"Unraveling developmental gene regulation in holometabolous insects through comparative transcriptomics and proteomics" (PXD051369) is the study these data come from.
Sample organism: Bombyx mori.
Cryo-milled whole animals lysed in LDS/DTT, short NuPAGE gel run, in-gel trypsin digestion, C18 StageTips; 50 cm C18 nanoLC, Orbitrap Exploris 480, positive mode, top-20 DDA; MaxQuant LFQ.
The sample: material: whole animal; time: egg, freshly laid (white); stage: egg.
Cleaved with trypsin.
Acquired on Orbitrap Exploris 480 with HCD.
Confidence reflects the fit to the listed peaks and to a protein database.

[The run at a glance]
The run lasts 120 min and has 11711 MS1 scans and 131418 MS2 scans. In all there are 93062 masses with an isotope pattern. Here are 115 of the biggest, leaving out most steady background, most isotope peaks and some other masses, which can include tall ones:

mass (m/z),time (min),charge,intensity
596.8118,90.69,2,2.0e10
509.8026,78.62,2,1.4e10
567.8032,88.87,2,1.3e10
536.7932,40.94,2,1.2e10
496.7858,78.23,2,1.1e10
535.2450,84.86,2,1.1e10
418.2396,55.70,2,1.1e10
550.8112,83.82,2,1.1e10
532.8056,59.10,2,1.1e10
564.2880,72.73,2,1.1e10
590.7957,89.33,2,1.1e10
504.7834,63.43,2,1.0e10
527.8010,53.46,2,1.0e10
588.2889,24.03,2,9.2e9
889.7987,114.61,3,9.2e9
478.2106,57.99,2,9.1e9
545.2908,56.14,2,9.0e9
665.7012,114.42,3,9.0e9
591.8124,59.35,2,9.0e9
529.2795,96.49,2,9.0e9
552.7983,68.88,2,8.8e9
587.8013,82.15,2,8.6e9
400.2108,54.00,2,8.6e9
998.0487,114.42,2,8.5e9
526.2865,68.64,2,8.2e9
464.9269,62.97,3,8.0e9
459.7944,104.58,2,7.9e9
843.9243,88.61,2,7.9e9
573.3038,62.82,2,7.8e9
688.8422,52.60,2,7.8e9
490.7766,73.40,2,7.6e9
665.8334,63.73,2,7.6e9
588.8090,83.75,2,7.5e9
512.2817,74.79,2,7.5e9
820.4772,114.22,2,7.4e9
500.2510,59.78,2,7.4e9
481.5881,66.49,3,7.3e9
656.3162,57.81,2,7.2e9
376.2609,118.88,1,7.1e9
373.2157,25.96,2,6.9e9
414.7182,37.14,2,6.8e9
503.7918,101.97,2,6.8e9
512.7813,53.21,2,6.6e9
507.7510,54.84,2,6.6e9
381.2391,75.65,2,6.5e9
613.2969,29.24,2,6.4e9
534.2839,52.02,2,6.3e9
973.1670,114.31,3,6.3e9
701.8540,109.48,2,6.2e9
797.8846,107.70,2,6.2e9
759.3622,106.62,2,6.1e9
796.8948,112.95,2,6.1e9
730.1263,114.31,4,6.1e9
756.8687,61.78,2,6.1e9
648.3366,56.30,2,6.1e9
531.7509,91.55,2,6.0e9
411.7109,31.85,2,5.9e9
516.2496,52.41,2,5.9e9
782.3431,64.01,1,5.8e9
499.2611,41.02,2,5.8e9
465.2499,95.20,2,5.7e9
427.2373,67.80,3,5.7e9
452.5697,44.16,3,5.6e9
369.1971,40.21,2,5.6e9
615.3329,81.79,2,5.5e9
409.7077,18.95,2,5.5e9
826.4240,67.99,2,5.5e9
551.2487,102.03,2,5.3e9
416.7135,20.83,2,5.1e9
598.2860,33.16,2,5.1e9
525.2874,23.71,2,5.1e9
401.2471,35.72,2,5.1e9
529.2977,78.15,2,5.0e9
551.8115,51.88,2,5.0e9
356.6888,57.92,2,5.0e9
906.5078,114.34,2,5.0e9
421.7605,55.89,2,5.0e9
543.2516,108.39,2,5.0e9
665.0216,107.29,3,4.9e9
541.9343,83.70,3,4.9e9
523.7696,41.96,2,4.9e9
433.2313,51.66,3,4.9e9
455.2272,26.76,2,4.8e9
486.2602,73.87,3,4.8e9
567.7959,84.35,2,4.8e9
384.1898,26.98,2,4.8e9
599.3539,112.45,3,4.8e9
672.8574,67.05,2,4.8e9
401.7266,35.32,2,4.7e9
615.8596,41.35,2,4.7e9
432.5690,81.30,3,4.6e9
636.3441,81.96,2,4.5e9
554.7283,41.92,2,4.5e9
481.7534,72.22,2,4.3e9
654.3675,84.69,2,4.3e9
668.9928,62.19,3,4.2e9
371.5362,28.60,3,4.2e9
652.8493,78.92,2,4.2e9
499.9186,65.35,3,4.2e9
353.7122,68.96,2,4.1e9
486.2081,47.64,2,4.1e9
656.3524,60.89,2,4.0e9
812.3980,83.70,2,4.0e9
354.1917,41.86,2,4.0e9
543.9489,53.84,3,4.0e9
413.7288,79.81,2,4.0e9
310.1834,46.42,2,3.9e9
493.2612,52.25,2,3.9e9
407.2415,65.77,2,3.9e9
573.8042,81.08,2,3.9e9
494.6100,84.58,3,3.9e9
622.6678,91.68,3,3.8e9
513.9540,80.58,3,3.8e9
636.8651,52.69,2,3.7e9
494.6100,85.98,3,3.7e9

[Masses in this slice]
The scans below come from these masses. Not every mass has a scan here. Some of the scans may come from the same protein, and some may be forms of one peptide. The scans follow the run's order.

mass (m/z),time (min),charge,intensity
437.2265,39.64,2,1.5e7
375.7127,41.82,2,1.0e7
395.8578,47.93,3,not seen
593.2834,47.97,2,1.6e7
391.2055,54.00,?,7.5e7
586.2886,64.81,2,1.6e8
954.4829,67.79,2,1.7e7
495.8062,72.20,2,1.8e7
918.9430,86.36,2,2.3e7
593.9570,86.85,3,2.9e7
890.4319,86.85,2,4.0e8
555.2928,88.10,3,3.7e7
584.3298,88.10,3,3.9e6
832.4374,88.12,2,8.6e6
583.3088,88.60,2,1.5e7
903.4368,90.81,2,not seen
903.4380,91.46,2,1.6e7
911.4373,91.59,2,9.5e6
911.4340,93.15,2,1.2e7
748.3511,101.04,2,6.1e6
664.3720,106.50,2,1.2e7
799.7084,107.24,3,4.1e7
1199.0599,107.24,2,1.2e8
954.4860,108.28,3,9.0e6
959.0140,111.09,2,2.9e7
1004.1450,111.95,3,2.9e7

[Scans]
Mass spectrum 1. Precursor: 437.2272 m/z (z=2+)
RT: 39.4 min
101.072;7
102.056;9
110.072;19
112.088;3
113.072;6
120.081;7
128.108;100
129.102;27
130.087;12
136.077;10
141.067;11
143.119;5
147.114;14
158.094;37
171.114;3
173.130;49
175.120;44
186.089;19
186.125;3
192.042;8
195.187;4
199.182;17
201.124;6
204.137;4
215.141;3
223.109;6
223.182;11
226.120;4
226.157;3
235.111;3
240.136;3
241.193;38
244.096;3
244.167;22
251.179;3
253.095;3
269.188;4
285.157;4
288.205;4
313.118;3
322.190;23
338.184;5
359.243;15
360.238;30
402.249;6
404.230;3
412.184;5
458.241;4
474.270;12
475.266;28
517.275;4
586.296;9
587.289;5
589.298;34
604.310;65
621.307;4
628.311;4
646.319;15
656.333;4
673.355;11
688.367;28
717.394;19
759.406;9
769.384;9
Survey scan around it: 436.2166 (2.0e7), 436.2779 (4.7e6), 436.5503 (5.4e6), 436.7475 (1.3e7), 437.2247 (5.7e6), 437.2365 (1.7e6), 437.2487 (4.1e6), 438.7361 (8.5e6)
Annotated peaks:
m/z 175.120: y(1) +R
m/z 288.205: y(2) +I
m/z 359.243: y(3) +A
m/z 474.270: y(4) +D
m/z 589.298: y(5) +D
m/z 688.367: y(6) +V
m/z 759.406: y(7) +A
m/z 186.089: b(2) +NA
m/z 285.157: b(3) +V
m/z 158.094: a(2)
m/z 112.088: imm R-NH3
Candidate peptides:
* NAVDDAIR (prob. 99%)
From: Signal peptidase complex subunit 2 (692906, Q2F5W0)

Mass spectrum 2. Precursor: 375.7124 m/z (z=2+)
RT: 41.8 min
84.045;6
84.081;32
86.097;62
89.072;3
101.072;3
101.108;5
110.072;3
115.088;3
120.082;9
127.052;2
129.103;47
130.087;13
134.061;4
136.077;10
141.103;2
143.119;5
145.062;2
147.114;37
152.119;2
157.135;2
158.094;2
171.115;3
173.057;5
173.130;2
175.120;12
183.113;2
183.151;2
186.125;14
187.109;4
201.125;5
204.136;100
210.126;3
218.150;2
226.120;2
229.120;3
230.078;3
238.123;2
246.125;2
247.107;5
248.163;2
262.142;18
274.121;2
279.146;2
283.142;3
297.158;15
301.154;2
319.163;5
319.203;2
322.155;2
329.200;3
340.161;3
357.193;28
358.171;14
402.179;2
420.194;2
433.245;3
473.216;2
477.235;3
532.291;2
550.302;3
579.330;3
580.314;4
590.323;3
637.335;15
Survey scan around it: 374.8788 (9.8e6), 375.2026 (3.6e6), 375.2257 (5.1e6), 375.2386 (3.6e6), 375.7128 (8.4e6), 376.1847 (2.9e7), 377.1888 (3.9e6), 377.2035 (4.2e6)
Annotated peaks:
m/z 147.114: y(1) +K
m/z 218.150: y(2) +A
m/z 319.203: y(3) +T
m/z 433.245: y(4) +N
m/z 580.314: y(5) +F
m/z 637.335: y(6) +G
m/z 171.115: b(2) +LG
m/z 129.103: y(1)-H2O
m/z 130.087: y(1)-NH3
m/z 201.125: y(2)-NH3
m/z 143.119: a(2)
m/z 420.194: int(GFNT)
m/z 84.081: imm K-NH3
m/z 86.097: imm L/I
m/z 101.108: imm K
m/z 120.082: imm F
Candidate peptides:
* LGFNTAK (prob. 95%)
From: Eukaryotic peptide chain release factor GTP-binding subunit (692806, Q2F6A7)

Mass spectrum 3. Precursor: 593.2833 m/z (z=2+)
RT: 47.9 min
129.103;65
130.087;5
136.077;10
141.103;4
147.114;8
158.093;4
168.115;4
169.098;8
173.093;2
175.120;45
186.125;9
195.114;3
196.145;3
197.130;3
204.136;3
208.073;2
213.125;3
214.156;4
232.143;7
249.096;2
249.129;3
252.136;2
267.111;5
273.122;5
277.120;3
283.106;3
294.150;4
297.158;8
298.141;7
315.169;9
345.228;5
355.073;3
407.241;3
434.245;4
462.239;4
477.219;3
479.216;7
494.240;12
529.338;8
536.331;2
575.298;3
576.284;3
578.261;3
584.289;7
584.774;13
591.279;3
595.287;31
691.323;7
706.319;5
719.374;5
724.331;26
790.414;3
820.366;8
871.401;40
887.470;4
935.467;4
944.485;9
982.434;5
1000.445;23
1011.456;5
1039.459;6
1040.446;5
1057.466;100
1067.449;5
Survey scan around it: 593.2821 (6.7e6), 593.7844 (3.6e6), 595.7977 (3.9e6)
Annotated peaks:
m/z 175.120: y(1) +R
m/z 494.240: y(4) +GFD
m/z 595.287: y(5) +T
m/z 724.331: y(6) +E
m/z 871.401: y(7) +F
m/z 1000.445: y(8) +E
m/z 1057.466: y(9) +G
m/z 186.125: b(2) +KG
m/z 315.169: b(3) +E
m/z 462.239: b(4) +F
m/z 591.279: b(5) +E
m/z 1011.456: b(9)
m/z 158.093: y(1)-NH3
m/z 273.122: y(2)-NH3
m/z 578.261: y(5)-NH3
m/z 706.319: y(6)-H2O
m/z 982.434: y(8)-H2O
m/z 1039.459: y(9)-H2O
m/z 1040.446: y(9)-NH3
m/z 168.115: b(2)-H2O
m/z 169.098: b(2)-NH3
m/z 297.158: b(3)-H2O
m/z 298.141: b(3)-NH3
m/z 434.245: a(4)
m/z 584.774: parent-NH3 2+
m/z 277.120: int(EF)
Candidate peptides:
* KGEFETGFDR (prob. 99%)
From: Eukaryotic peptide chain release factor GTP-binding subunit (692806, Q2F6A7)

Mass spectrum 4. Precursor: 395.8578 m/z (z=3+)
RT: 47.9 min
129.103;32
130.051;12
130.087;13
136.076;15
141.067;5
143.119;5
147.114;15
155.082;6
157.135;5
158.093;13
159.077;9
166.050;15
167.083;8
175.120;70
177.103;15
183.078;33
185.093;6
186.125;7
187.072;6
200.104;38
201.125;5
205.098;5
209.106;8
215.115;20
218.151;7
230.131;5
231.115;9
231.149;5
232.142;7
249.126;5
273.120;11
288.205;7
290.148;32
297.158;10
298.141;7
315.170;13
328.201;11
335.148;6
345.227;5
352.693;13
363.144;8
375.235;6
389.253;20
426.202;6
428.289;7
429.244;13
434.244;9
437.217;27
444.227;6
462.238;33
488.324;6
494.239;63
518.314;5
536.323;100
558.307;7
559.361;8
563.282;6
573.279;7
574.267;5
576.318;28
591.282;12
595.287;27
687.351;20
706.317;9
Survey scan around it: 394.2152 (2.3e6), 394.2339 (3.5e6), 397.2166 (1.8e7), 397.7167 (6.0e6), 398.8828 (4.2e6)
Same neutral mass as scan 3, at another charge and at about the same time. Shared peaks include scan 3's b(2), b(3), b(4), b(5), y(1), y(4) and y(5).
Annotated peaks:
m/z 175.120: y(1) +R
m/z 290.148: y(2) +D
m/z 437.217: y(3) +F
m/z 494.239: y(4) +G
m/z 595.287: y(5) +T
m/z 186.125: b(2) +KG
m/z 315.170: b(3) +E
m/z 462.238: b(4) +F
m/z 591.282: b(5) +E
m/z 158.093: y(1)-NH3
m/z 273.120: y(2)-NH3
m/z 706.317: y(6)-H2O
m/z 297.158: b(3)-H2O
m/z 298.141: b(3)-NH3
m/z 444.227: b(4)-H2O
m/z 434.244: a(4)
Candidate peptides:
* KGEFETGFDR (prob. 99%)
From: Eukaryotic peptide chain release factor GTP-binding subunit (692806, Q2F6A7)

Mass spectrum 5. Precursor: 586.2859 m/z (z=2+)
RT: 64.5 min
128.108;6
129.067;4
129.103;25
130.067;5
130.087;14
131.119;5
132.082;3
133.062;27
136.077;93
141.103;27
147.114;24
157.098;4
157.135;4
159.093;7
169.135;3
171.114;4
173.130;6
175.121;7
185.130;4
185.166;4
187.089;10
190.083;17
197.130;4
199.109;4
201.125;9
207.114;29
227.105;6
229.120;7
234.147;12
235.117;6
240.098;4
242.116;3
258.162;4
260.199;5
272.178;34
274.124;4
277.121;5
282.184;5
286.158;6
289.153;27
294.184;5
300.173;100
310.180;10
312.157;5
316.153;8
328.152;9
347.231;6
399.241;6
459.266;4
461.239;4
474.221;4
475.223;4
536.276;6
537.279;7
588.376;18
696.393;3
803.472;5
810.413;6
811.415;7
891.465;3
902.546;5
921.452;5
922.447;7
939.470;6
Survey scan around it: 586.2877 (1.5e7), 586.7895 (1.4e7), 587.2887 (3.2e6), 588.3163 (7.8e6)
Annotated peaks: nothing assigned
Candidate peptides: none found

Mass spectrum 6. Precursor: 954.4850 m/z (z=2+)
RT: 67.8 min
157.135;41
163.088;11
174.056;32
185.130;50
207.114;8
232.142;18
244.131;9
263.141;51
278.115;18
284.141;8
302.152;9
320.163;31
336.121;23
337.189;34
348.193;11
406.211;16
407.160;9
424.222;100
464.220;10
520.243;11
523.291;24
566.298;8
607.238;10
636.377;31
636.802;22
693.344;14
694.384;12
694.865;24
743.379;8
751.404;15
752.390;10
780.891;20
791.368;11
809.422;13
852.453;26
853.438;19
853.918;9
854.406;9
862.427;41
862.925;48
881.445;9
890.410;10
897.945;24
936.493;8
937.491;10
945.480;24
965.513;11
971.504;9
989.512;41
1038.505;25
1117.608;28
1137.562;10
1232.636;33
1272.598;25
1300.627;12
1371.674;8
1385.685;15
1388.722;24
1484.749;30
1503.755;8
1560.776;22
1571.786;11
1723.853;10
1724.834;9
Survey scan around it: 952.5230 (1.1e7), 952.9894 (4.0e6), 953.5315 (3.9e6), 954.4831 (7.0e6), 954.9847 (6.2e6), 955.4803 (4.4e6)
Annotated peaks: nothing assigned
Candidate peptides: no reliable match

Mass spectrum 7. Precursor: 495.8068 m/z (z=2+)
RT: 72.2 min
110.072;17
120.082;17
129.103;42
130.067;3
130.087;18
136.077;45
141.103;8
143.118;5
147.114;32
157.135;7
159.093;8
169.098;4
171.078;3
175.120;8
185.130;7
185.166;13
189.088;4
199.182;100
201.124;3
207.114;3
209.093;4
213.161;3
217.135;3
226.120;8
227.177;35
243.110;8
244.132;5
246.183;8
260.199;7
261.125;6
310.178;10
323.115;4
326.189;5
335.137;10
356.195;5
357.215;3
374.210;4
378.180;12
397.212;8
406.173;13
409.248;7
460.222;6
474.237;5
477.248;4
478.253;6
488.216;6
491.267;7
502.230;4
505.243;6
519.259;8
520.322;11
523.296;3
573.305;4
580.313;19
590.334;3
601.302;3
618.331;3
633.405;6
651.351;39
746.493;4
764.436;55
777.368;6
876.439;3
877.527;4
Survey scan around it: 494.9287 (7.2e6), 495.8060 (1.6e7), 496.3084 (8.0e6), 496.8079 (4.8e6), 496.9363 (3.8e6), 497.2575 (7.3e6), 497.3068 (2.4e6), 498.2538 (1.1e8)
Annotated peaks:
m/z 147.114: y(1) +K
m/z 260.199: y(2) +L
m/z 520.322: y(4) +PY
m/z 633.405: y(5) +L
m/z 746.493: y(6) +I
m/z 244.132: b(2) +DK
m/z 357.215: b(3) +I
m/z 129.103: y(1)-H2O
m/z 130.087: y(1)-NH3
m/z 226.120: b(2)-H2O
m/z 136.077: imm Y
Candidate peptides:
* DKILPYLK picked at isotope +1 (prob. 80%)
* LIFSGNLVK (prob. 5%)
From: Eukaryotic peptide chain release factor GTP-binding subunit (692806, Q2F6A7), if the peptide is right

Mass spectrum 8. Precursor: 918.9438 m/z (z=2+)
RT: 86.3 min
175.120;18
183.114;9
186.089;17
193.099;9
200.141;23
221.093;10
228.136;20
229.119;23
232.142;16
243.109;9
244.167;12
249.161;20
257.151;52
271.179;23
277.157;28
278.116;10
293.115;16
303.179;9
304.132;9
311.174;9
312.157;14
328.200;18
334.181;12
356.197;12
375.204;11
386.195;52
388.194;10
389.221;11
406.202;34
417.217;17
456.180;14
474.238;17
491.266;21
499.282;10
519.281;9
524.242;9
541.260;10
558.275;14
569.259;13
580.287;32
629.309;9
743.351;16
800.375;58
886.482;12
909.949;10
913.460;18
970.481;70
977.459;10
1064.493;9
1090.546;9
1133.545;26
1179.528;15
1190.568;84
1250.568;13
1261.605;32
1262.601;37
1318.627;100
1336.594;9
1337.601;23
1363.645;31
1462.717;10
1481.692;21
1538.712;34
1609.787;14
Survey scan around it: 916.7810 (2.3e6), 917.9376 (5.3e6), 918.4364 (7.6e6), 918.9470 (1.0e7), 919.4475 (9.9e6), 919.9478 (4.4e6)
Annotated peaks:
m/z 175.120: y(1) +R
m/z 232.142: y(2) +G
m/z 303.179: y(3) +A
m/z 580.287: y(6) +GGY
m/z 743.351: y(7) +Y
m/z 800.375: y(8) +G
m/z 913.460: y(9) +L
m/z 970.481: y(10) +G
m/z 1133.545: y(11) +Y
m/z 1190.568: y(12) +G
m/z 1261.605: y(13) +A
m/z 1318.627: y(14) +G
m/z 1481.692: y(15) +Y
m/z 1538.712: y(16) +G
m/z 186.089: b(2) +[Carbamidomethyl]-AG
m/z 356.197: b(4) +LG
m/z 558.275: b(6)-H2O
m/z 629.309: b(7)-H2O
m/z 271.179: a(3)
m/z 328.200: a(4)
m/z 193.099: int(GY-CO)
m/z 221.093: int(GY)
m/z 228.136: int(GLG)
m/z 278.116: int(GYG)
m/z 334.181: int(LGY)
m/z 1262.601: y(13) 13C
Candidate peptides:
* [Carbamidomethyl]-AGLGYGAGYGLGYGGYAGR (prob. 65%)
From: Chorion class B (BmCho-123, A0A0K2S3R4), if the peptide is right

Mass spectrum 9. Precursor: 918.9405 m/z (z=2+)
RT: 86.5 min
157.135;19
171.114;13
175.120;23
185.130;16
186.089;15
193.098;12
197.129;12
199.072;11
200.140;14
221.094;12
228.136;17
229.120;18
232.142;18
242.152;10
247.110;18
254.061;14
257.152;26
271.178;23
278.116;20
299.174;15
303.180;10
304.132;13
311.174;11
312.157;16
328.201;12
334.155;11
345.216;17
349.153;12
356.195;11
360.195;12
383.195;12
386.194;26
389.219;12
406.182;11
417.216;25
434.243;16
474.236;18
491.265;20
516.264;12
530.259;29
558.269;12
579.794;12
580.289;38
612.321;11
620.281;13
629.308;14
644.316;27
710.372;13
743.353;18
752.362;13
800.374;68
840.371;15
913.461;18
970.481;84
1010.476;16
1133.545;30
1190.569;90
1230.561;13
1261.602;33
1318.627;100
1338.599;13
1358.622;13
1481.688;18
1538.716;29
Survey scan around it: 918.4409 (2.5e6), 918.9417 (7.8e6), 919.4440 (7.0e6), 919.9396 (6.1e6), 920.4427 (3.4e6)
Annotated peaks:
m/z 175.120: y(1) +R
m/z 232.142: y(2) +G
m/z 303.180: y(3) +A
m/z 580.289: y(6) +GGY
m/z 743.353: y(7) +Y
m/z 800.374: y(8) +G
m/z 913.461: y(9) +L
m/z 970.481: y(10) +G
m/z 1133.545: y(11) +Y
m/z 1190.569: y(12) +G
m/z 1261.602: y(13) +A
m/z 1318.627: y(14) +G
m/z 1481.688: y(15) +Y
m/z 1538.716: y(16) +G
m/z 186.089: b(2) +[Carbamidomethyl]-AG
m/z 299.174: b(3) +L
m/z 356.195: b(4) +G
m/z 558.269: b(6)-H2O
m/z 629.308: b(7)-H2O
m/z 271.178: a(3)
m/z 328.201: a(4)
m/z 171.114: int(GL)
m/z 193.098: int(GY-CO)
m/z 221.094: int(GY)
m/z 228.136: int(GLG)
m/z 278.116: int(GYG)
m/z 349.153: int(GYGA)
Candidate peptides:
* [Carbamidomethyl]-AGLGYGAGYGLGYGGYAGR (prob. 65%)
From: Chorion class B (BmCho-123, A0A0K2S3R4), if the peptide is right

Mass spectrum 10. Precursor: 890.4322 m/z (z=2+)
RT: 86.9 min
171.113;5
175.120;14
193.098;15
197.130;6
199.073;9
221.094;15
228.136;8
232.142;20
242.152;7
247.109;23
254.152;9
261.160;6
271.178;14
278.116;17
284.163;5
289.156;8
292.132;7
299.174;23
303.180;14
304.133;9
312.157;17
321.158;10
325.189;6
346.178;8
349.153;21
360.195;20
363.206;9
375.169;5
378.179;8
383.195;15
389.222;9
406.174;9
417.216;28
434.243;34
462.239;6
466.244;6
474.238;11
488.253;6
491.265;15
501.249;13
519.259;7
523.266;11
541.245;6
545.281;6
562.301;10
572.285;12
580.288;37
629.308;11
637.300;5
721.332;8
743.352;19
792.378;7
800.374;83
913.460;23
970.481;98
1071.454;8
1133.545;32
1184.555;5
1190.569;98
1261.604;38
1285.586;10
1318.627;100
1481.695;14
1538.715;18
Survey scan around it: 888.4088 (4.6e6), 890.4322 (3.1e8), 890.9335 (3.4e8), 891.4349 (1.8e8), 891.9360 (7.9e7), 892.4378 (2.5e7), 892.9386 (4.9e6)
Annotated peaks:
m/z 175.120: y(1) +R
m/z 232.142: y(2) +G
m/z 303.180: y(3) +A
m/z 466.244: y(4) +Y
m/z 523.266: y(5) +G
m/z 580.288: y(6) +G
m/z 743.352: y(7) +Y
m/z 800.374: y(8) +G
m/z 913.460: y(9) +L
m/z 970.481: y(10) +G
m/z 1133.545: y(11) +Y
m/z 1190.569: y(12) +G
m/z 1261.604: y(13) +A
m/z 1318.627: y(14) +G
m/z 1481.695: y(15) +Y
m/z 1538.715: y(16) +G
m/z 242.152: b(3) +AGL
m/z 299.174: b(4) +G
m/z 462.239: b(5) +Y
m/z 519.259: b(6) +G
m/z 501.249: b(6)-H2O
m/z 572.285: b(7)-H2O
m/z 629.308: b(8)-H2O
m/z 792.378: b(9)-H2O
m/z 271.178: a(4)
m/z 434.243: a(5)
m/z 491.265: a(6)
m/z 171.113: int(GL)
m/z 193.098: int(GY-CO)
m/z 221.094: int(GY)
m/z 228.136: int(GLG)
m/z 278.116: int(GYG)
m/z 292.132: int(YGA)
m/z 349.153: int(GYGA)
Candidate peptides:
* AGLGYGAGYGLGYGGYAGR (prob. 99%)
From: Chorion class B (BmCho-123, A0A0K2S3R4)

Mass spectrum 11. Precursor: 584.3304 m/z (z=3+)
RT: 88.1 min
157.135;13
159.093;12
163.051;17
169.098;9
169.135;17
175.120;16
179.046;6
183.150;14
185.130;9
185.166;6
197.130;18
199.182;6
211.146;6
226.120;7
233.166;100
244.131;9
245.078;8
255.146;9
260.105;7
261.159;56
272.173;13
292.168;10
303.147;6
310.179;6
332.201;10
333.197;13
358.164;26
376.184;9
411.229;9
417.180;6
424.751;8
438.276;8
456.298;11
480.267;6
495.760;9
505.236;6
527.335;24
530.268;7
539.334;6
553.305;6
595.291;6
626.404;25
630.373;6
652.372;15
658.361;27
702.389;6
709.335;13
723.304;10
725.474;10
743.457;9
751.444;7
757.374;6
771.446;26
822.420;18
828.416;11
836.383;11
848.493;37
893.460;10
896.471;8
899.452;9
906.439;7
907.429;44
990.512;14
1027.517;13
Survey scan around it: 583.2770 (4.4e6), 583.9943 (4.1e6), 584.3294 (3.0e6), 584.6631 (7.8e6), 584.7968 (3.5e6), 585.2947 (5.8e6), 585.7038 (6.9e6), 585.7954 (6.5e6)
Annotated peaks:
m/z 310.179: y(2) +YK
m/z 438.276: y(3) +K
m/z 553.305: y(4) +D
m/z 652.372: y(5) +V
m/z 751.444: y(6) +V
m/z 848.493: y(7) +P
m/z 424.751: y(7) 2+
m/z 658.361: b(6)
m/z 771.446: b(7) +I
m/z 292.168: y(2)-H2O
Candidate peptides:
* KIDGPFIMPVVDKYK picked at isotope +1 (prob. 98%)
From: Eukaryotic peptide chain release factor GTP-binding subunit (692806, Q2F6A7)

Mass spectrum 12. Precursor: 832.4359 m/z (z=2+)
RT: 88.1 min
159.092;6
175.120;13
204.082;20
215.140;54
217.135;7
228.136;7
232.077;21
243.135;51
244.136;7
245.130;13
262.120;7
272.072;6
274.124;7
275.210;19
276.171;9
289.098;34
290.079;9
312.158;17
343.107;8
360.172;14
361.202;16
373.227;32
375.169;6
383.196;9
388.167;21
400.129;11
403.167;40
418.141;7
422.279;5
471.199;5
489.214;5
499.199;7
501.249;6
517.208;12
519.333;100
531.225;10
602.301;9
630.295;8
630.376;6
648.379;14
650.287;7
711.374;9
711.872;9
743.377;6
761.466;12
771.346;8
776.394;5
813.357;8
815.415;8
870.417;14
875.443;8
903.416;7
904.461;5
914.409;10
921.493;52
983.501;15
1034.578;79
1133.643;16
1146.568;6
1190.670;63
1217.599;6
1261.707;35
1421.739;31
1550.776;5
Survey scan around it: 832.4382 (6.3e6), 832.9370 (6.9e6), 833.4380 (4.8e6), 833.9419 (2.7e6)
Annotated peaks:
m/z 275.210: y(2) +KK
m/z 422.279: y(3) +F
m/z 519.333: y(4) +P
m/z 648.379: y(5) +E
m/z 761.466: y(6) +L
m/z 921.493: y(7) +C[Carbamidomethyl]
m/z 1034.578: y(8) +I
m/z 1133.643: y(9) +V
m/z 1190.670: y(10) +G
m/z 1261.707: y(11) +A
m/z 1421.739: y(12) +C[Carbamidomethyl]
m/z 711.374: y(12) 2+
m/z 1550.776: y(13) +E
m/z 243.135: b(2) +IE
m/z 403.167: b(3) +C[Carbamidomethyl]
m/z 531.225: b(5) +AG
m/z 630.295: b(6) +V
m/z 743.377: b(7) +I
m/z 903.416: b(8) +C[Carbamidomethyl]
m/z 904.461: y(7)-NH3
m/z 215.140: a(2)
m/z 375.169: a(3)
m/z 602.301: a(6)
m/z 204.082: int(C[Carbamidomethyl]A-CO)
m/z 217.135: int(PF-CO)
m/z 228.136: int(AGV)
m/z 232.077: int(C[Carbamidomethyl]A)
m/z 245.130: int(PF)
m/z 274.124: int(IC[Carbamidomethyl])
m/z 276.171: int(FK)
m/z 289.098: int(C[Carbamidomethyl]AG)
m/z 373.227: int(PFK)
m/z 388.167: int(C[Carbamidomethyl]AGV)
m/z 418.141: int(EC[Carbamidomethyl]AG)
m/z 711.872: y(12) 2+ 13C
Candidate peptides:
* IEC[Carbamidomethyl]AGVIC[Carbamidomethyl]LEPFKK (prob. 99%)
From: Eukaryotic peptide chain release factor GTP-binding subunit (692806, Q2F6A7)

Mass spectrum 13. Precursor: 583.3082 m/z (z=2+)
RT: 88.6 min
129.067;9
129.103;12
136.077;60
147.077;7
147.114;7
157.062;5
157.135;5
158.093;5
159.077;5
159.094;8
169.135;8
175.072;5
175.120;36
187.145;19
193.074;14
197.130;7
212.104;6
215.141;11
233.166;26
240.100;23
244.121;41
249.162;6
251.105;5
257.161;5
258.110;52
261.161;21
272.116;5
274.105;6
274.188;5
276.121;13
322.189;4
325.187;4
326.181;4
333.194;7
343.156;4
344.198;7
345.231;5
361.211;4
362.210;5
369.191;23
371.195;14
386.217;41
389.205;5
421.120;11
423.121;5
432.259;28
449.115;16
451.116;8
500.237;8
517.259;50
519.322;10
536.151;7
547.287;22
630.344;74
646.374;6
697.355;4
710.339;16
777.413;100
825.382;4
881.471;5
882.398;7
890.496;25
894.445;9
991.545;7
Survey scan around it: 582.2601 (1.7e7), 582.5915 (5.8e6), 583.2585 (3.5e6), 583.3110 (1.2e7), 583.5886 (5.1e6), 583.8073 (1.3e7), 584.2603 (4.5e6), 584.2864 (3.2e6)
Annotated peaks:
m/z 175.120: y(1) +R
m/z 386.217: y(3) +PN
m/z 517.259: y(4) +M
m/z 630.344: y(5) +L
m/z 777.413: y(6) +F
m/z 890.496: y(7) +L
m/z 991.545: y(8) +T
m/z 175.072: b(2) +SS
m/z 276.121: b(3) +T
m/z 389.205: b(4) +L
m/z 158.093: y(1)-NH3
m/z 369.191: y(3)-NH3
m/z 157.062: b(2)-H2O
m/z 258.110: b(3)-H2O
m/z 371.195: b(4)-H2O
m/z 147.077: a(2)
m/z 361.211: a(4)
m/z 187.145: int(TL-CO)
m/z 197.130: int(TL-H2O)
m/z 212.104: int(PN)
m/z 215.141: int(TL)
m/z 233.166: int(LF-CO)
m/z 261.161: int(LF)
m/z 344.198: int(TLF-H2O)
m/z 362.210: int(TLF)
Candidate peptides:
* SSTLFLMPNR (prob. 99%)
From: Eukaryotic peptide chain release factor GTP-binding subunit (692806, Q2F6A7)

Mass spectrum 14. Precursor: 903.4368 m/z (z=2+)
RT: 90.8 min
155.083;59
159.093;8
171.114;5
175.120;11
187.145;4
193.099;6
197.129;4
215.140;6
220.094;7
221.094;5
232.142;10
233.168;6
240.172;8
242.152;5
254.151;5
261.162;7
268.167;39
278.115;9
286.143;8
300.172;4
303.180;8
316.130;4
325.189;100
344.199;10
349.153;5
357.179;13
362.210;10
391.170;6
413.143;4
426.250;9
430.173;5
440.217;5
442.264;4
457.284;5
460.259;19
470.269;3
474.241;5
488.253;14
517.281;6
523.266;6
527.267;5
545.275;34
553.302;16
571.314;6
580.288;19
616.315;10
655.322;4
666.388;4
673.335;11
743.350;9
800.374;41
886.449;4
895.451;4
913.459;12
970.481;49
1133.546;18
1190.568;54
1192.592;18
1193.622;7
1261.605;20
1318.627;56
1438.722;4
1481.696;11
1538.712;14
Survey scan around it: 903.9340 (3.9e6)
Relative to scan 10, the neutral mass is about 26.01 Da heavier. The peaks in common include scan 10's y(9), y(10), y(11), y(12), y(13), y(14), y(15) and y(16). Shifted by that mass: that scan's b(3) to 268.167, b(4) to 325.189, b(5) to 488.253, b(6) to 545.275.
Annotated peaks:
m/z 175.120: y(1) +R
m/z 232.142: y(2) +G
m/z 303.180: y(3) +A
m/z 523.266: y(5) +GY
m/z 580.288: y(6) +G
m/z 743.350: y(7) +Y
m/z 800.374: y(8) +G
m/z 913.459: y(9) +L
m/z 970.481: y(10) +G
m/z 1133.546: y(11) +Y
m/z 1190.568: y(12) +G
m/z 1261.605: y(13) +A
m/z 1318.627: y(14) +G
m/z 1481.696: y(15) +Y
m/z 1538.712: y(16) +G
m/z 155.083: b(2) +[Delta:H(2)C(2)]-AG
m/z 268.167: b(3) +L
m/z 325.189: b(4) +G
m/z 488.253: b(5) +Y
m/z 545.275: b(6) +G
m/z 616.315: b(7) +A
m/z 673.335: b(8) +G
m/z 527.267: b(6)-H2O
m/z 655.322: b(8)-H2O
m/z 240.172: a(3)
m/z 460.259: a(5)
m/z 517.281: a(6)
m/z 171.114: int(GL)
m/z 193.099: int(GY-CO)
m/z 221.094: int(GY)
m/z 278.115: int(GYG)
m/z 349.153: int(GYGA)
Candidate peptides:
* [Delta:H(2)C(2)]-AGLGYGAGYGLGYGGYAGR (prob. 90%)
From: Chorion class B (BmCho-123, A0A0K2S3R4)

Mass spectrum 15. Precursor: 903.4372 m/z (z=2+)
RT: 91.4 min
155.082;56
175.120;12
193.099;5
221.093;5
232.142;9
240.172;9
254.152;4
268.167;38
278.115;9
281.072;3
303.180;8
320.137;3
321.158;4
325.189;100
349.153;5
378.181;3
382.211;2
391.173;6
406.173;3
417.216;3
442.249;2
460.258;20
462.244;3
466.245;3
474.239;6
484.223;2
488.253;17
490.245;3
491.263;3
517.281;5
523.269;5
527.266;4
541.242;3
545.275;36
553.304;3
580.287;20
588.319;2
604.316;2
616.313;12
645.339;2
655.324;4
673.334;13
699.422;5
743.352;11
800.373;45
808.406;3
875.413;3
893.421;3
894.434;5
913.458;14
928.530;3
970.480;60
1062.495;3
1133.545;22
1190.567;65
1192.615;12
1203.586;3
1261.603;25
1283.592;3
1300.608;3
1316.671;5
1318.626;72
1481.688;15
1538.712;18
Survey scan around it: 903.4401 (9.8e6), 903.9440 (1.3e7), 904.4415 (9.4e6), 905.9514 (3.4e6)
The same precursor as scan 14. The peaks in common include scan 14's y(9), y(10), y(11), y(12), y(13), y(14), y(15) and y(16).
Annotated peaks:
m/z 175.120: y(1) +R
m/z 232.142: y(2) +G
m/z 303.180: y(3) +A
m/z 466.245: y(4) +Y
m/z 523.269: y(5) +G
m/z 580.287: y(6) +G
m/z 743.352: y(7) +Y
m/z 800.373: y(8) +G
m/z 913.458: y(9) +L
m/z 970.480: y(10) +G
m/z 1133.545: y(11) +Y
m/z 1190.567: y(12) +G
m/z 1261.603: y(13) +A
m/z 1318.626: y(14) +G
m/z 1481.688: y(15) +Y
m/z 1538.712: y(16) +G
m/z 155.082: b(2) +[Delta:H(2)C(2)]-AG
m/z 268.167: b(3) +L
m/z 325.189: b(4) +G
m/z 488.253: b(5) +Y
m/z 545.275: b(6) +G
m/z 616.313: b(7) +A
m/z 673.334: b(8) +G
m/z 893.421: b(10) +YG
m/z 527.266: b(6)-H2O
m/z 655.324: b(8)-H2O
m/z 875.413: b(10)-H2O
m/z 240.172: a(3)
m/z 460.258: a(5)
m/z 517.281: a(6)
m/z 588.319: a(7)
m/z 645.339: a(8)
m/z 894.434: parent-H2O 2+
m/z 193.099: int(GY-CO)
m/z 221.093: int(GY)
m/z 278.115: int(GYG)
m/z 349.153: int(GYGA)
Candidate peptides:
* [Delta:H(2)C(2)]-AGLGYGAGYGLGYGGYAGR (prob. 90%)
From: Chorion class B (BmCho-123, A0A0K2S3R4)

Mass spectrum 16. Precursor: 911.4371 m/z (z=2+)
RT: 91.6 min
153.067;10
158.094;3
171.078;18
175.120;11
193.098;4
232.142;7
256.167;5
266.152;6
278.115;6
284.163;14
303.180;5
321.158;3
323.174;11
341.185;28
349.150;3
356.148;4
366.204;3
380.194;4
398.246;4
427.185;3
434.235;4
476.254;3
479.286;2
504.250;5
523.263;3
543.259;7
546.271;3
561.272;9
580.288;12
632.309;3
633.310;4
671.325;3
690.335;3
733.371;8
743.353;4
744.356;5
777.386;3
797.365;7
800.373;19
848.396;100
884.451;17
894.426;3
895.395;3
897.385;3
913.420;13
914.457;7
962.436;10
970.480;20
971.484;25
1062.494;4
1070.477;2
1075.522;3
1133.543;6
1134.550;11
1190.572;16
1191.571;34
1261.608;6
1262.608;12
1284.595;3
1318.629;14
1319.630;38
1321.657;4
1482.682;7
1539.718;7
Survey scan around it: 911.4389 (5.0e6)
Relative to scan 10, this peptide measures about 42.01 Da heavier. Recurring here: scan 10's y(6), y(7), y(8), y(10), y(11), y(12), y(13) and y(14). Moved by the same mass: scan 10's b(3) to 284.163, b(4) to 341.185, b(5) to 504.250, b(6) to 561.272.
Annotated peaks:
m/z 175.120: y(1) +R
m/z 232.142: y(2) +G
m/z 303.180: y(3) +A
m/z 523.263: y(5) +GY
m/z 580.288: y(6) +G
m/z 743.353: y(7) +Y
m/z 800.373: y(8) +G
m/z 970.480: y(10) +GL
m/z 1133.543: y(11) +Y
m/z 1190.572: y(12) +G
m/z 1261.608: y(13) +A
m/z 1318.629: y(14) +G
m/z 171.078: b(2) +[Acetyl]-AG
m/z 284.163: b(3) +L
m/z 341.185: b(4) +G
m/z 504.250: b(5) +Y
m/z 561.272: b(6) +G
m/z 632.309: b(7) +A
m/z 158.094: y(1)-NH3
m/z 153.067: b(2)-H2O
m/z 266.152: b(3)-H2O
m/z 323.174: b(4)-H2O
m/z 543.259: b(6)-H2O
m/z 671.325: b(8)-H2O
m/z 256.167: a(3)
m/z 476.254: a(5)
m/z 278.115: int(GYG)
m/z 349.150: int(GYGA)
m/z 971.484: y(10) 13C
Candidate peptides:
* [Acetyl]-AGLGYGAGYGLGYGGYAGR (prob. 75%)
From: Chorion class B (BmCho-123, A0A0K2S3R4), if the peptide is right

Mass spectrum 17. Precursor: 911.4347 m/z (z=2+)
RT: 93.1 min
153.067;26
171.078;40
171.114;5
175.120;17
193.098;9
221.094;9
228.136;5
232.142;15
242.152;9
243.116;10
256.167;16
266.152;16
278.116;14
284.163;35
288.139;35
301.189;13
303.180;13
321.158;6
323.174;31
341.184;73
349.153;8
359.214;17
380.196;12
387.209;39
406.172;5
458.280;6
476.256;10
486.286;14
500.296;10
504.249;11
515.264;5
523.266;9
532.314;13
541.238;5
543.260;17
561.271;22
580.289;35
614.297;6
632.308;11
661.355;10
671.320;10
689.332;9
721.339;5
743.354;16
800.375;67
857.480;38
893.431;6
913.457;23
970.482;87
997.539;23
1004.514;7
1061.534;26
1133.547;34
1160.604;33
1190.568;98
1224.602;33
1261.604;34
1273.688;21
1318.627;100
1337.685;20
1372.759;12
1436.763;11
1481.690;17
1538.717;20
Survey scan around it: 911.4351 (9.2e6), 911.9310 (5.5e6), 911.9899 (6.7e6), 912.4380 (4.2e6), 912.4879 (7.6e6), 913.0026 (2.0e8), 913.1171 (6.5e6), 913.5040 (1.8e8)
Relative to scan 10, this peptide measures about 42.01 Da heavier. The peaks in common include scan 10's y(9), y(10), y(11), y(12), y(13), y(14), y(15) and y(16). Shifted by that mass: that scan's b(3) to 284.163, b(4) to 341.184, b(5) to 504.249, b(6) to 561.271.
Annotated peaks:
m/z 175.120: y(1) +R
m/z 232.142: y(2) +G
m/z 303.180: y(3) +A
m/z 523.266: y(5) +GY
m/z 580.289: y(6) +G
m/z 743.354: y(7) +Y
m/z 800.375: y(8) +G
m/z 913.457: y(9) +L
m/z 970.482: y(10) +G
m/z 1133.547: y(11) +Y
m/z 1190.568: y(12) +G
m/z 1261.604: y(13) +A
m/z 1318.627: y(14) +G
m/z 1481.690: y(15) +Y
m/z 1538.717: y(16) +G
m/z 171.078: b(2) +[Acetyl]-AG
m/z 284.163: b(3) +L
m/z 341.184: b(4) +G
m/z 504.249: b(5) +Y
m/z 561.271: b(6) +G
m/z 632.308: b(7) +A
m/z 689.332: b(8) +G
m/z 153.067: b(2)-H2O
m/z 266.152: b(3)-H2O
m/z 323.174: b(4)-H2O
m/z 543.260: b(6)-H2O
m/z 614.297: b(7)-H2O
m/z 671.320: b(8)-H2O
m/z 256.167: a(3)
m/z 476.256: a(5)
m/z 171.114: int(GL)
m/z 193.098: int(GY-CO)
m/z 221.094: int(GY)
m/z 228.136: int(GLG)
m/z 278.116: int(GYG)
m/z 349.153: int(GYGA)
Candidate peptides:
* [Acetyl]-AGLGYGAGYGLGYGGYAGR (prob. 70%)
From: Chorion class B (BmCho-123, A0A0K2S3R4), if the peptide is right

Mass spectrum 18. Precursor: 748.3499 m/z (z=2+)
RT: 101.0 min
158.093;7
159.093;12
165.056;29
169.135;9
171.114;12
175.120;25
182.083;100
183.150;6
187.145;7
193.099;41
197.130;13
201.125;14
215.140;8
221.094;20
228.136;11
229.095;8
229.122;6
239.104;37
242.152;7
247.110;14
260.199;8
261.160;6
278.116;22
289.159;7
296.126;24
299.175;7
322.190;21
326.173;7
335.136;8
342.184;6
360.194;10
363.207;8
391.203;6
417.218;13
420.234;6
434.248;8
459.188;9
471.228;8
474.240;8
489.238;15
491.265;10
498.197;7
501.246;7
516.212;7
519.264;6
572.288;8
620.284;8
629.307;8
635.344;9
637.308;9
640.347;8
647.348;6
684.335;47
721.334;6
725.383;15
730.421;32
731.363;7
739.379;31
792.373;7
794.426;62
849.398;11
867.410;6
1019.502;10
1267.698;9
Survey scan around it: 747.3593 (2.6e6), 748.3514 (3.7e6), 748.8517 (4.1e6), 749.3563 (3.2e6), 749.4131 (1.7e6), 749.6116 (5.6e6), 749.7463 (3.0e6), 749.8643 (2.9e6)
Compared with scan 10, this peptide measures about 284.16 Da lighter. Recurring here: that scan's b(3), b(4) and b(6). Moved by the same mass: scan 10's y(4) to 182.083 (y(1) here), y(5) to 239.104 (y(2) here), y(6) to 296.126 (y(3) here), y(7) to 459.188 (y(4) here), y(8) to 516.212 (y(5) here).
Annotated peaks:
m/z 182.083: y(1) +Y
m/z 239.104: y(2) +G
m/z 296.126: y(3) +G
m/z 459.188: y(4) +Y
m/z 516.212: y(5) +G
m/z 242.152: b(3) +AGL
m/z 299.175: b(4) +G
m/z 519.264: b(6) +YG
m/z 867.410: b(10)
m/z 221.094: y(2)-H2O
m/z 278.116: y(3)-H2O
m/z 501.246: b(6)-H2O
m/z 572.288: b(7)-H2O
m/z 629.307: b(8)-H2O
m/z 792.373: b(9)-H2O
m/z 849.398: b(10)-H2O
m/z 1019.502: b(12)-H2O
m/z 491.265: a(6)
m/z 228.136: int(GLG)
m/z 335.136: int(GYGG)
m/z 391.203: int(GLGY)
Candidate peptides:
* AGLGYGAGYGLGYGGY (prob. 99%)
From: Chorion class B (BmCho-123, A0A0K2S3R4)

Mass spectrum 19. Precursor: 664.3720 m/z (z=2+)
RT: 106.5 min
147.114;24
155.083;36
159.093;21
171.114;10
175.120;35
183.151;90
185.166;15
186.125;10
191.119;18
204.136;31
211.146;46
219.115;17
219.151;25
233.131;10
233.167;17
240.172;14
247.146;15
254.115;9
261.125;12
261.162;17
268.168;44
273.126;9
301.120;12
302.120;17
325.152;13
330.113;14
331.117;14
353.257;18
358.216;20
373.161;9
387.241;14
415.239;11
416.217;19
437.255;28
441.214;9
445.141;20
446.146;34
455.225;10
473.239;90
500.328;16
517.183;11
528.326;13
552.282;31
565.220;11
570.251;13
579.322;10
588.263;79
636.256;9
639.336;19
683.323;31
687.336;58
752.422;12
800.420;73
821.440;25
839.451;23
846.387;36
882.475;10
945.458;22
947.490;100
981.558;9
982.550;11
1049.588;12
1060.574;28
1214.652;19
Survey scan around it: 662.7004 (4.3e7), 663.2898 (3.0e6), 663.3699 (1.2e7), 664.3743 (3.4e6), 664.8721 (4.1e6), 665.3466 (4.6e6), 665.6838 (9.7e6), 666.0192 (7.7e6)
Annotated peaks:
m/z 147.114: y(1) +K
m/z 204.136: y(2) +G
m/z 416.217: y(4) +PD
m/z 473.239: y(5) +G
m/z 588.263: y(6) +D
m/z 687.336: y(7) +V
m/z 800.420: y(8) +L
m/z 947.490: y(9) +F
m/z 1060.574: y(10) +L
m/z 579.322: y(11) 2+ +P
m/z 1214.652: y(12) +G
m/z 171.114: b(2) +IG
m/z 268.168: b(3) +P
m/z 528.326: b(5) +LF
m/z 186.125: y(2)-H2O
m/z 455.225: y(5)-H2O
m/z 570.251: y(6)-H2O
m/z 240.172: a(3)
m/z 500.328: a(5)
m/z 155.083: int(GP)
m/z 183.151: int(PL-CO)
m/z 211.146: int(PL)
m/z 233.167: int(LF-CO)
m/z 261.162: int(LF)
m/z 358.216: int(PLF)
m/z 415.239: int(GPLF)
Candidate peptides:
* IGPLFLVDGPDGK (prob. 99%)
From: PAS domain-containing serine/threonine-protein kinase (A0A8R2LVH4)
Probably co-isolated: IVSMHALSPIVYMNYVR (3+), giving y(1) 175.120, y(3) 437.255, b(6) 639.336, b(7) 752.422, b(8) 839.451, b(10) 1049.588

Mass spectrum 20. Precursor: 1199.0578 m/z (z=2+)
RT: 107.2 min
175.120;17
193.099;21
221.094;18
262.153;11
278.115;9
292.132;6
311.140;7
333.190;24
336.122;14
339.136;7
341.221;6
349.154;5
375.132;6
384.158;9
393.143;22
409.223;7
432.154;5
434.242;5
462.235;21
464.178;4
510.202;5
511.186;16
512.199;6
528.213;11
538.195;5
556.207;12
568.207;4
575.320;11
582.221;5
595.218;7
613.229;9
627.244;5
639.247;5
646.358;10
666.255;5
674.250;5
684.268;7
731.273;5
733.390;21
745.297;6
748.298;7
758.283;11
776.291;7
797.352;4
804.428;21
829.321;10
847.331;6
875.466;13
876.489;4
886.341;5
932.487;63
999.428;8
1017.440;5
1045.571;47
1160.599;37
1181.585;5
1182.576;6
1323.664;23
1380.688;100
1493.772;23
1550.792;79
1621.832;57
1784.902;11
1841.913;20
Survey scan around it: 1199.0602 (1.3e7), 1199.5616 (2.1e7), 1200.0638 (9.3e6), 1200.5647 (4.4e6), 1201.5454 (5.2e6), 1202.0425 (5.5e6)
Annotated peaks:
m/z 175.120: y(1) +R
m/z 262.153: y(2) +S
m/z 333.190: y(3) +A
m/z 462.235: y(4) +E
m/z 575.320: y(5) +L
m/z 646.358: y(6) +A
m/z 733.390: y(7) +S
m/z 804.428: y(8) +A
m/z 875.466: y(9) +A
m/z 932.487: y(10) +G
m/z 1045.571: y(11) +I
m/z 1160.599: y(12) +D
m/z 1323.664: y(13) +Y
m/z 1380.688: y(14) +G
m/z 1493.772: y(15) +L
m/z 1550.792: y(16) +G
m/z 1621.832: y(17) +A
m/z 1784.902: y(18) +Y
m/z 1841.913: y(19) +G
m/z 221.094: b(2) +GY
m/z 278.115: b(3) +G
m/z 393.143: b(4) +D
m/z 556.207: b(5) +Y
m/z 613.229: b(6) +G
m/z 776.291: b(7) +Y
m/z 847.331: b(8) +A
m/z 1017.440: b(10) +GL
m/z 375.132: b(4)-H2O
m/z 538.195: b(5)-H2O
m/z 595.218: b(6)-H2O
m/z 758.283: b(7)-H2O
m/z 829.321: b(8)-H2O
m/z 886.341: b(9)-H2O
m/z 999.428: b(10)-H2O
m/z 193.099: a(2)
m/z 528.213: a(5)
m/z 748.298: a(7)
m/z 292.132: int(GYA)
m/z 336.122: int(YGD)
m/z 349.154: int(GYAG)
m/z 384.158: int(YGY)
Candidate peptides:
* GYGDYGYAGLGYDIGAASALEASR (prob. 99%)
From: Chorion class B (BmCho-123, A0A0K2S3R4)

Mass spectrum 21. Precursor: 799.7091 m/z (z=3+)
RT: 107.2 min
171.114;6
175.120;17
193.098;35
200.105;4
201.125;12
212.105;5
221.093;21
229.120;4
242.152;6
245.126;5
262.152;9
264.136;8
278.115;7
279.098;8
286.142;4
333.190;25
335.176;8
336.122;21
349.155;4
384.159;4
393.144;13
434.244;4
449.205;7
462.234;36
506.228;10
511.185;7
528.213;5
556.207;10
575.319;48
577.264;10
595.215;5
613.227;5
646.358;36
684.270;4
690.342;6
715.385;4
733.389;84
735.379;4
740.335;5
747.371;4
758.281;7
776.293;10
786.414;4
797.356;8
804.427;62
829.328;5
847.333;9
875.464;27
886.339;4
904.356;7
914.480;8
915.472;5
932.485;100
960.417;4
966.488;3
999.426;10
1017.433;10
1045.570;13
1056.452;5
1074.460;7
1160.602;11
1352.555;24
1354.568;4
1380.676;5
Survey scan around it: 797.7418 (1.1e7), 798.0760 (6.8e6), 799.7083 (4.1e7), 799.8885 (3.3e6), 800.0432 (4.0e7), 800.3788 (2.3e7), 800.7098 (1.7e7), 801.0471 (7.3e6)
Same neutral mass as scan 20, in a different charge state and at about the same time. Recurring here: that scan's y(6), y(7), y(8), y(9), y(10), y(11), y(12) and y(14).
Annotated peaks:
m/z 175.120: y(1) +R
m/z 262.152: y(2) +S
m/z 333.190: y(3) +A
m/z 462.234: y(4) +E
m/z 575.319: y(5) +L
m/z 646.358: y(6) +A
m/z 733.389: y(7) +S
m/z 804.427: y(8) +A
m/z 875.464: y(9) +A
m/z 932.485: y(10) +G
m/z 1045.570: y(11) +I
m/z 1160.602: y(12) +D
m/z 1380.676: y(14) +GY
m/z 221.093: b(2) +GY
m/z 278.115: b(3) +G
m/z 393.144: b(4) +D
m/z 556.207: b(5) +Y
m/z 613.227: b(6) +G
m/z 776.293: b(7) +Y
m/z 847.333: b(8) +A
m/z 904.356: b(9) +G
m/z 1017.433: b(10) +L
m/z 1074.460: b(11) +G
m/z 1352.555: b(13) +YD
m/z 245.126: y(2)-NH3
m/z 715.385: y(7)-H2O
m/z 786.414: y(8)-H2O
m/z 914.480: y(10)-H2O
m/z 595.215: b(6)-H2O
m/z 758.281: b(7)-H2O
m/z 829.328: b(8)-H2O
m/z 886.339: b(9)-H2O
m/z 999.426: b(10)-H2O
m/z 1056.452: b(11)-H2O
m/z 193.098: a(2)
m/z 528.213: a(5)
m/z 171.114: int(GL)
m/z 200.105: int(GAA)
m/z 201.125: int(DI-CO)
m/z 229.120: int(DI)
m/z 242.152: int(AGL)
m/z 279.098: int(DY)
m/z 286.142: int(DIG)
m/z 336.122: int(YGD)
m/z 349.155: int(GYAG)
m/z 384.159: int(YGY)
m/z 449.205: int(LGYD)
Candidate peptides:
* GYGDYGYAGLGYDIGAASALEASR (prob. 99%)
From: Chorion class B (BmCho-123, A0A0K2S3R4)

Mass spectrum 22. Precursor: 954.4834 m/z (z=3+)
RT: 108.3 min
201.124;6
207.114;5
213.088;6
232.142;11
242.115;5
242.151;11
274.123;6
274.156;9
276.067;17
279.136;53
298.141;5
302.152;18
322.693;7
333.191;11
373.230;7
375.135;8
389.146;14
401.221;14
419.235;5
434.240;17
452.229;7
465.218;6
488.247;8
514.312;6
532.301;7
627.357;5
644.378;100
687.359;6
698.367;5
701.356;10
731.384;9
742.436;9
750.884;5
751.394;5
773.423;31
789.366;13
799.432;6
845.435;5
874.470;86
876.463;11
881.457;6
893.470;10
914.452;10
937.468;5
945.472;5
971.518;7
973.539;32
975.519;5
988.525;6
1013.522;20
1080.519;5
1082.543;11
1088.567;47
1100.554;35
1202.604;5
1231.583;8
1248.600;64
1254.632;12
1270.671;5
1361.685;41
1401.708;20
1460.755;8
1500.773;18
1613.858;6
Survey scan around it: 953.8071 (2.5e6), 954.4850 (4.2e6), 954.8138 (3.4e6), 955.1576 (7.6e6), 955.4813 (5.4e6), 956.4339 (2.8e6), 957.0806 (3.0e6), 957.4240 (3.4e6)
Annotated peaks:
m/z 232.142: y(2) +GR
m/z 333.191: y(3) +T
m/z 434.240: y(4) +T
m/z 644.378: y(6) +PI
m/z 322.693: y(6) 2+
m/z 773.423: y(7) +E
m/z 874.470: y(8) +T
m/z 973.539: y(9) +V
m/z 1088.567: y(10) +D
m/z 1248.600: y(11) +C[Carbamidomethyl]
m/z 1361.685: y(12) +L
m/z 1460.755: y(13) +V
m/z 881.457: y(16) 2+ +PGF
m/z 799.432: b(7)
m/z 914.452: b(8) +D
m/z 1013.522: b(9) +V
m/z 1100.554: b(10) +S
m/z 1254.632: b(12) +PG
m/z 1401.708: b(13) +F
m/z 701.356: b(13) 2+
m/z 1500.773: b(14) +V
m/z 750.884: b(14) 2+
m/z 1613.858: b(15) +L
m/z 627.357: y(6)-NH3
m/z 1231.583: y(11)-NH3
m/z 1082.543: b(10)-H2O
m/z 201.124: int(VT)
m/z 242.115: int(SPG)
m/z 274.123: int(LC[Carbamidomethyl])
m/z 276.067: int(C[Carbamidomethyl]D)
m/z 302.152: int(PGF)
m/z 375.135: int(C[Carbamidomethyl]DV)
m/z 401.221: int(PGFV)
Candidate peptides:
* LKGIEEEDVSPGFVLC[Carbamidomethyl]DVTEPITTGR (prob. 99%)
From: Eukaryotic peptide chain release factor GTP-binding subunit (692806, Q2F6A7)

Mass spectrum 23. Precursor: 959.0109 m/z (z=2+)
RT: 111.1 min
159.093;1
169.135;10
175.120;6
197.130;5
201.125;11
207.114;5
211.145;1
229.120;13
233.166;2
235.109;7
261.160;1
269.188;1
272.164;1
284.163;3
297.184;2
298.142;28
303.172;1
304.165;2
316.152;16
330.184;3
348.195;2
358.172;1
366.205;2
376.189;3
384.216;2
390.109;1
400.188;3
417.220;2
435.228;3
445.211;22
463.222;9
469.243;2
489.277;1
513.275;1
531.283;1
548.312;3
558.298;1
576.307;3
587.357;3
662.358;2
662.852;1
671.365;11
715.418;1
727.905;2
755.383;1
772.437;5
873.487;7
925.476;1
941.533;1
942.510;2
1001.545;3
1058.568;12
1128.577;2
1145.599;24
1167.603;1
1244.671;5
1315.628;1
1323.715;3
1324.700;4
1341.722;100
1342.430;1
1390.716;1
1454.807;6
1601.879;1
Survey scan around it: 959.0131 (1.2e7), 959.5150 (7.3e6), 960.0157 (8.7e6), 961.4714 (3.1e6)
Annotated peaks:
m/z 175.120: y(1) +R
m/z 304.165: y(2) +E
m/z 587.357: y(5) +GLL
m/z 715.418: y(6) +Q
m/z 873.487: y(8) +TG
m/z 1001.545: y(9) +Q
m/z 1058.568: y(10) +G
m/z 1244.671: y(12) +VS
m/z 1341.722: y(13) +P
m/z 671.365: y(13) 2+
m/z 1454.807: y(14) +L
m/z 727.905: y(14) 2+
m/z 1601.879: y(15) +F
m/z 229.120: b(2) +DL
m/z 316.152: b(3) +S
m/z 463.222: b(4) +F
m/z 576.307: b(5) +L
m/z 772.437: b(7) +PV
m/z 1145.599: b(11)
m/z 1323.715: y(13)-H2O
m/z 1324.700: y(13)-NH3
m/z 662.358: y(13)-H2O 2+
m/z 662.852: y(13)-NH3 2+
m/z 298.142: b(3)-H2O
m/z 445.211: b(4)-H2O
m/z 558.298: b(5)-H2O
m/z 201.125: a(2)
m/z 435.228: a(4)
m/z 548.312: a(5)
m/z 169.135: int(PV-CO)
m/z 197.130: int(PV)
m/z 207.114: int(SF-CO)
m/z 211.145: int(LP)
m/z 233.166: int(FL-CO)
m/z 235.109: int(SF)
m/z 261.160: int(FL)
m/z 284.163: int(PVS)
m/z 330.184: int(LSF-H2O)
m/z 348.195: int(LSF)
m/z 469.243: int(PVSGQ)
Candidate peptides:
* DLSFLPVSGQTGQGLLER (prob. 99%)
From: Eukaryotic peptide chain release factor GTP-binding subunit (692806, Q2F6A7)

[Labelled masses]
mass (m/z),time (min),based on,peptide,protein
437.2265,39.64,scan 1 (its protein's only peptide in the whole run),NAVDDAIR,Signal peptidase complex subunit 2 (Q2F5W0) (rests on one peptide)
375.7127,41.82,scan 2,LGFNTAK,Eukaryotic peptide chain release factor GTP-binding subunit (Q2F6A7)
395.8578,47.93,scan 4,KGEFETGFDR,Eukaryotic peptide chain release factor GTP-binding subunit (Q2F6A7)
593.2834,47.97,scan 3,KGEFETGFDR,Eukaryotic peptide chain release factor GTP-binding subunit (Q2F6A7)
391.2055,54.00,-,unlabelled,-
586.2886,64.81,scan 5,unlabelled,-
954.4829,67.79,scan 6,unlabelled,-
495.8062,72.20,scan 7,DKILPYLK picked at isotope +1 (uncertain),"Eukaryotic peptide chain release factor GTP-binding subunit (Q2F6A7), if the peptide is right"
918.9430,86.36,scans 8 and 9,[Carbamidomethyl]-AGLGYGAGYGLGYGGYAGR (uncertain),"BmCho-123, if the peptide is right"
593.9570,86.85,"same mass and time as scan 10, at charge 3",AGLGYGAGYGLGYGGYAGR,BmCho-123
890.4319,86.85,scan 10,AGLGYGAGYGLGYGGYAGR,BmCho-123
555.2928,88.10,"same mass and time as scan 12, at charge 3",IEC[Carbamidomethyl]AGVIC[Carbamidomethyl]LEPFKK,Eukaryotic peptide chain release factor GTP-binding subunit (Q2F6A7)
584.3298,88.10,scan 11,KIDGPFIMPVVDKYK picked at isotope +1,Eukaryotic peptide chain release factor GTP-binding subunit (Q2F6A7)
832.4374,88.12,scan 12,IEC[Carbamidomethyl]AGVIC[Carbamidomethyl]LEPFKK,Eukaryotic peptide chain release factor GTP-binding subunit (Q2F6A7)
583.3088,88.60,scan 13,SSTLFLMPNR,Eukaryotic peptide chain release factor GTP-binding subunit (Q2F6A7)
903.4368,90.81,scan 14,[Delta:H(2)C(2)]-AGLGYGAGYGLGYGGYAGR,BmCho-123
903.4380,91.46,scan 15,[Delta:H(2)C(2)]-AGLGYGAGYGLGYGGYAGR,BmCho-123
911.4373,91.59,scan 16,[Acetyl]-AGLGYGAGYGLGYGGYAGR (uncertain),"BmCho-123, if the peptide is right"
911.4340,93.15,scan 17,[Acetyl]-AGLGYGAGYGLGYGGYAGR (uncertain),"BmCho-123, if the peptide is right"
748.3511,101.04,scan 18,AGLGYGAGYGLGYGGY,BmCho-123
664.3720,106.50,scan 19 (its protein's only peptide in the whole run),IGPLFLVDGPDGK,PAS domain-containing serine/threonine-protein kinase (A0A8R2LVH4) (rests on one peptide)
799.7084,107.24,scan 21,GYGDYGYAGLGYDIGAASALEASR,BmCho-123
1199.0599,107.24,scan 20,GYGDYGYAGLGYDIGAASALEASR,BmCho-123
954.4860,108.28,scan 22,LKGIEEEDVSPGFVLC[Carbamidomethyl]DVTEPITTGR,Eukaryotic peptide chain release factor GTP-binding subunit (Q2F6A7)
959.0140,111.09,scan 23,DLSFLPVSGQTGQGLLER,Eukaryotic peptide chain release factor GTP-binding subunit (Q2F6A7)
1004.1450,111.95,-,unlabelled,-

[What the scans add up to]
- Scans 2, 3, 4, 11, 12, 13, 22 and 23: 7 peptides of Eukaryotic peptide chain release factor GTP-binding subunit (692806, Q2F6A7). These scans cover residues 292-301, 353-377, 404-418, 436-445, 473-498 and 564-577 of its 603 residues. Scan 7 may belong here too.
- Scans 10, 14, 15, 18, 20 and 21: 3 peptides of Chorion class B (BmCho-123, A0A0K2S3R4). These scans cover residues 38-61 and 132-150 of its 159 residues. Scans 8, 9, 16 and 17 may belong here too.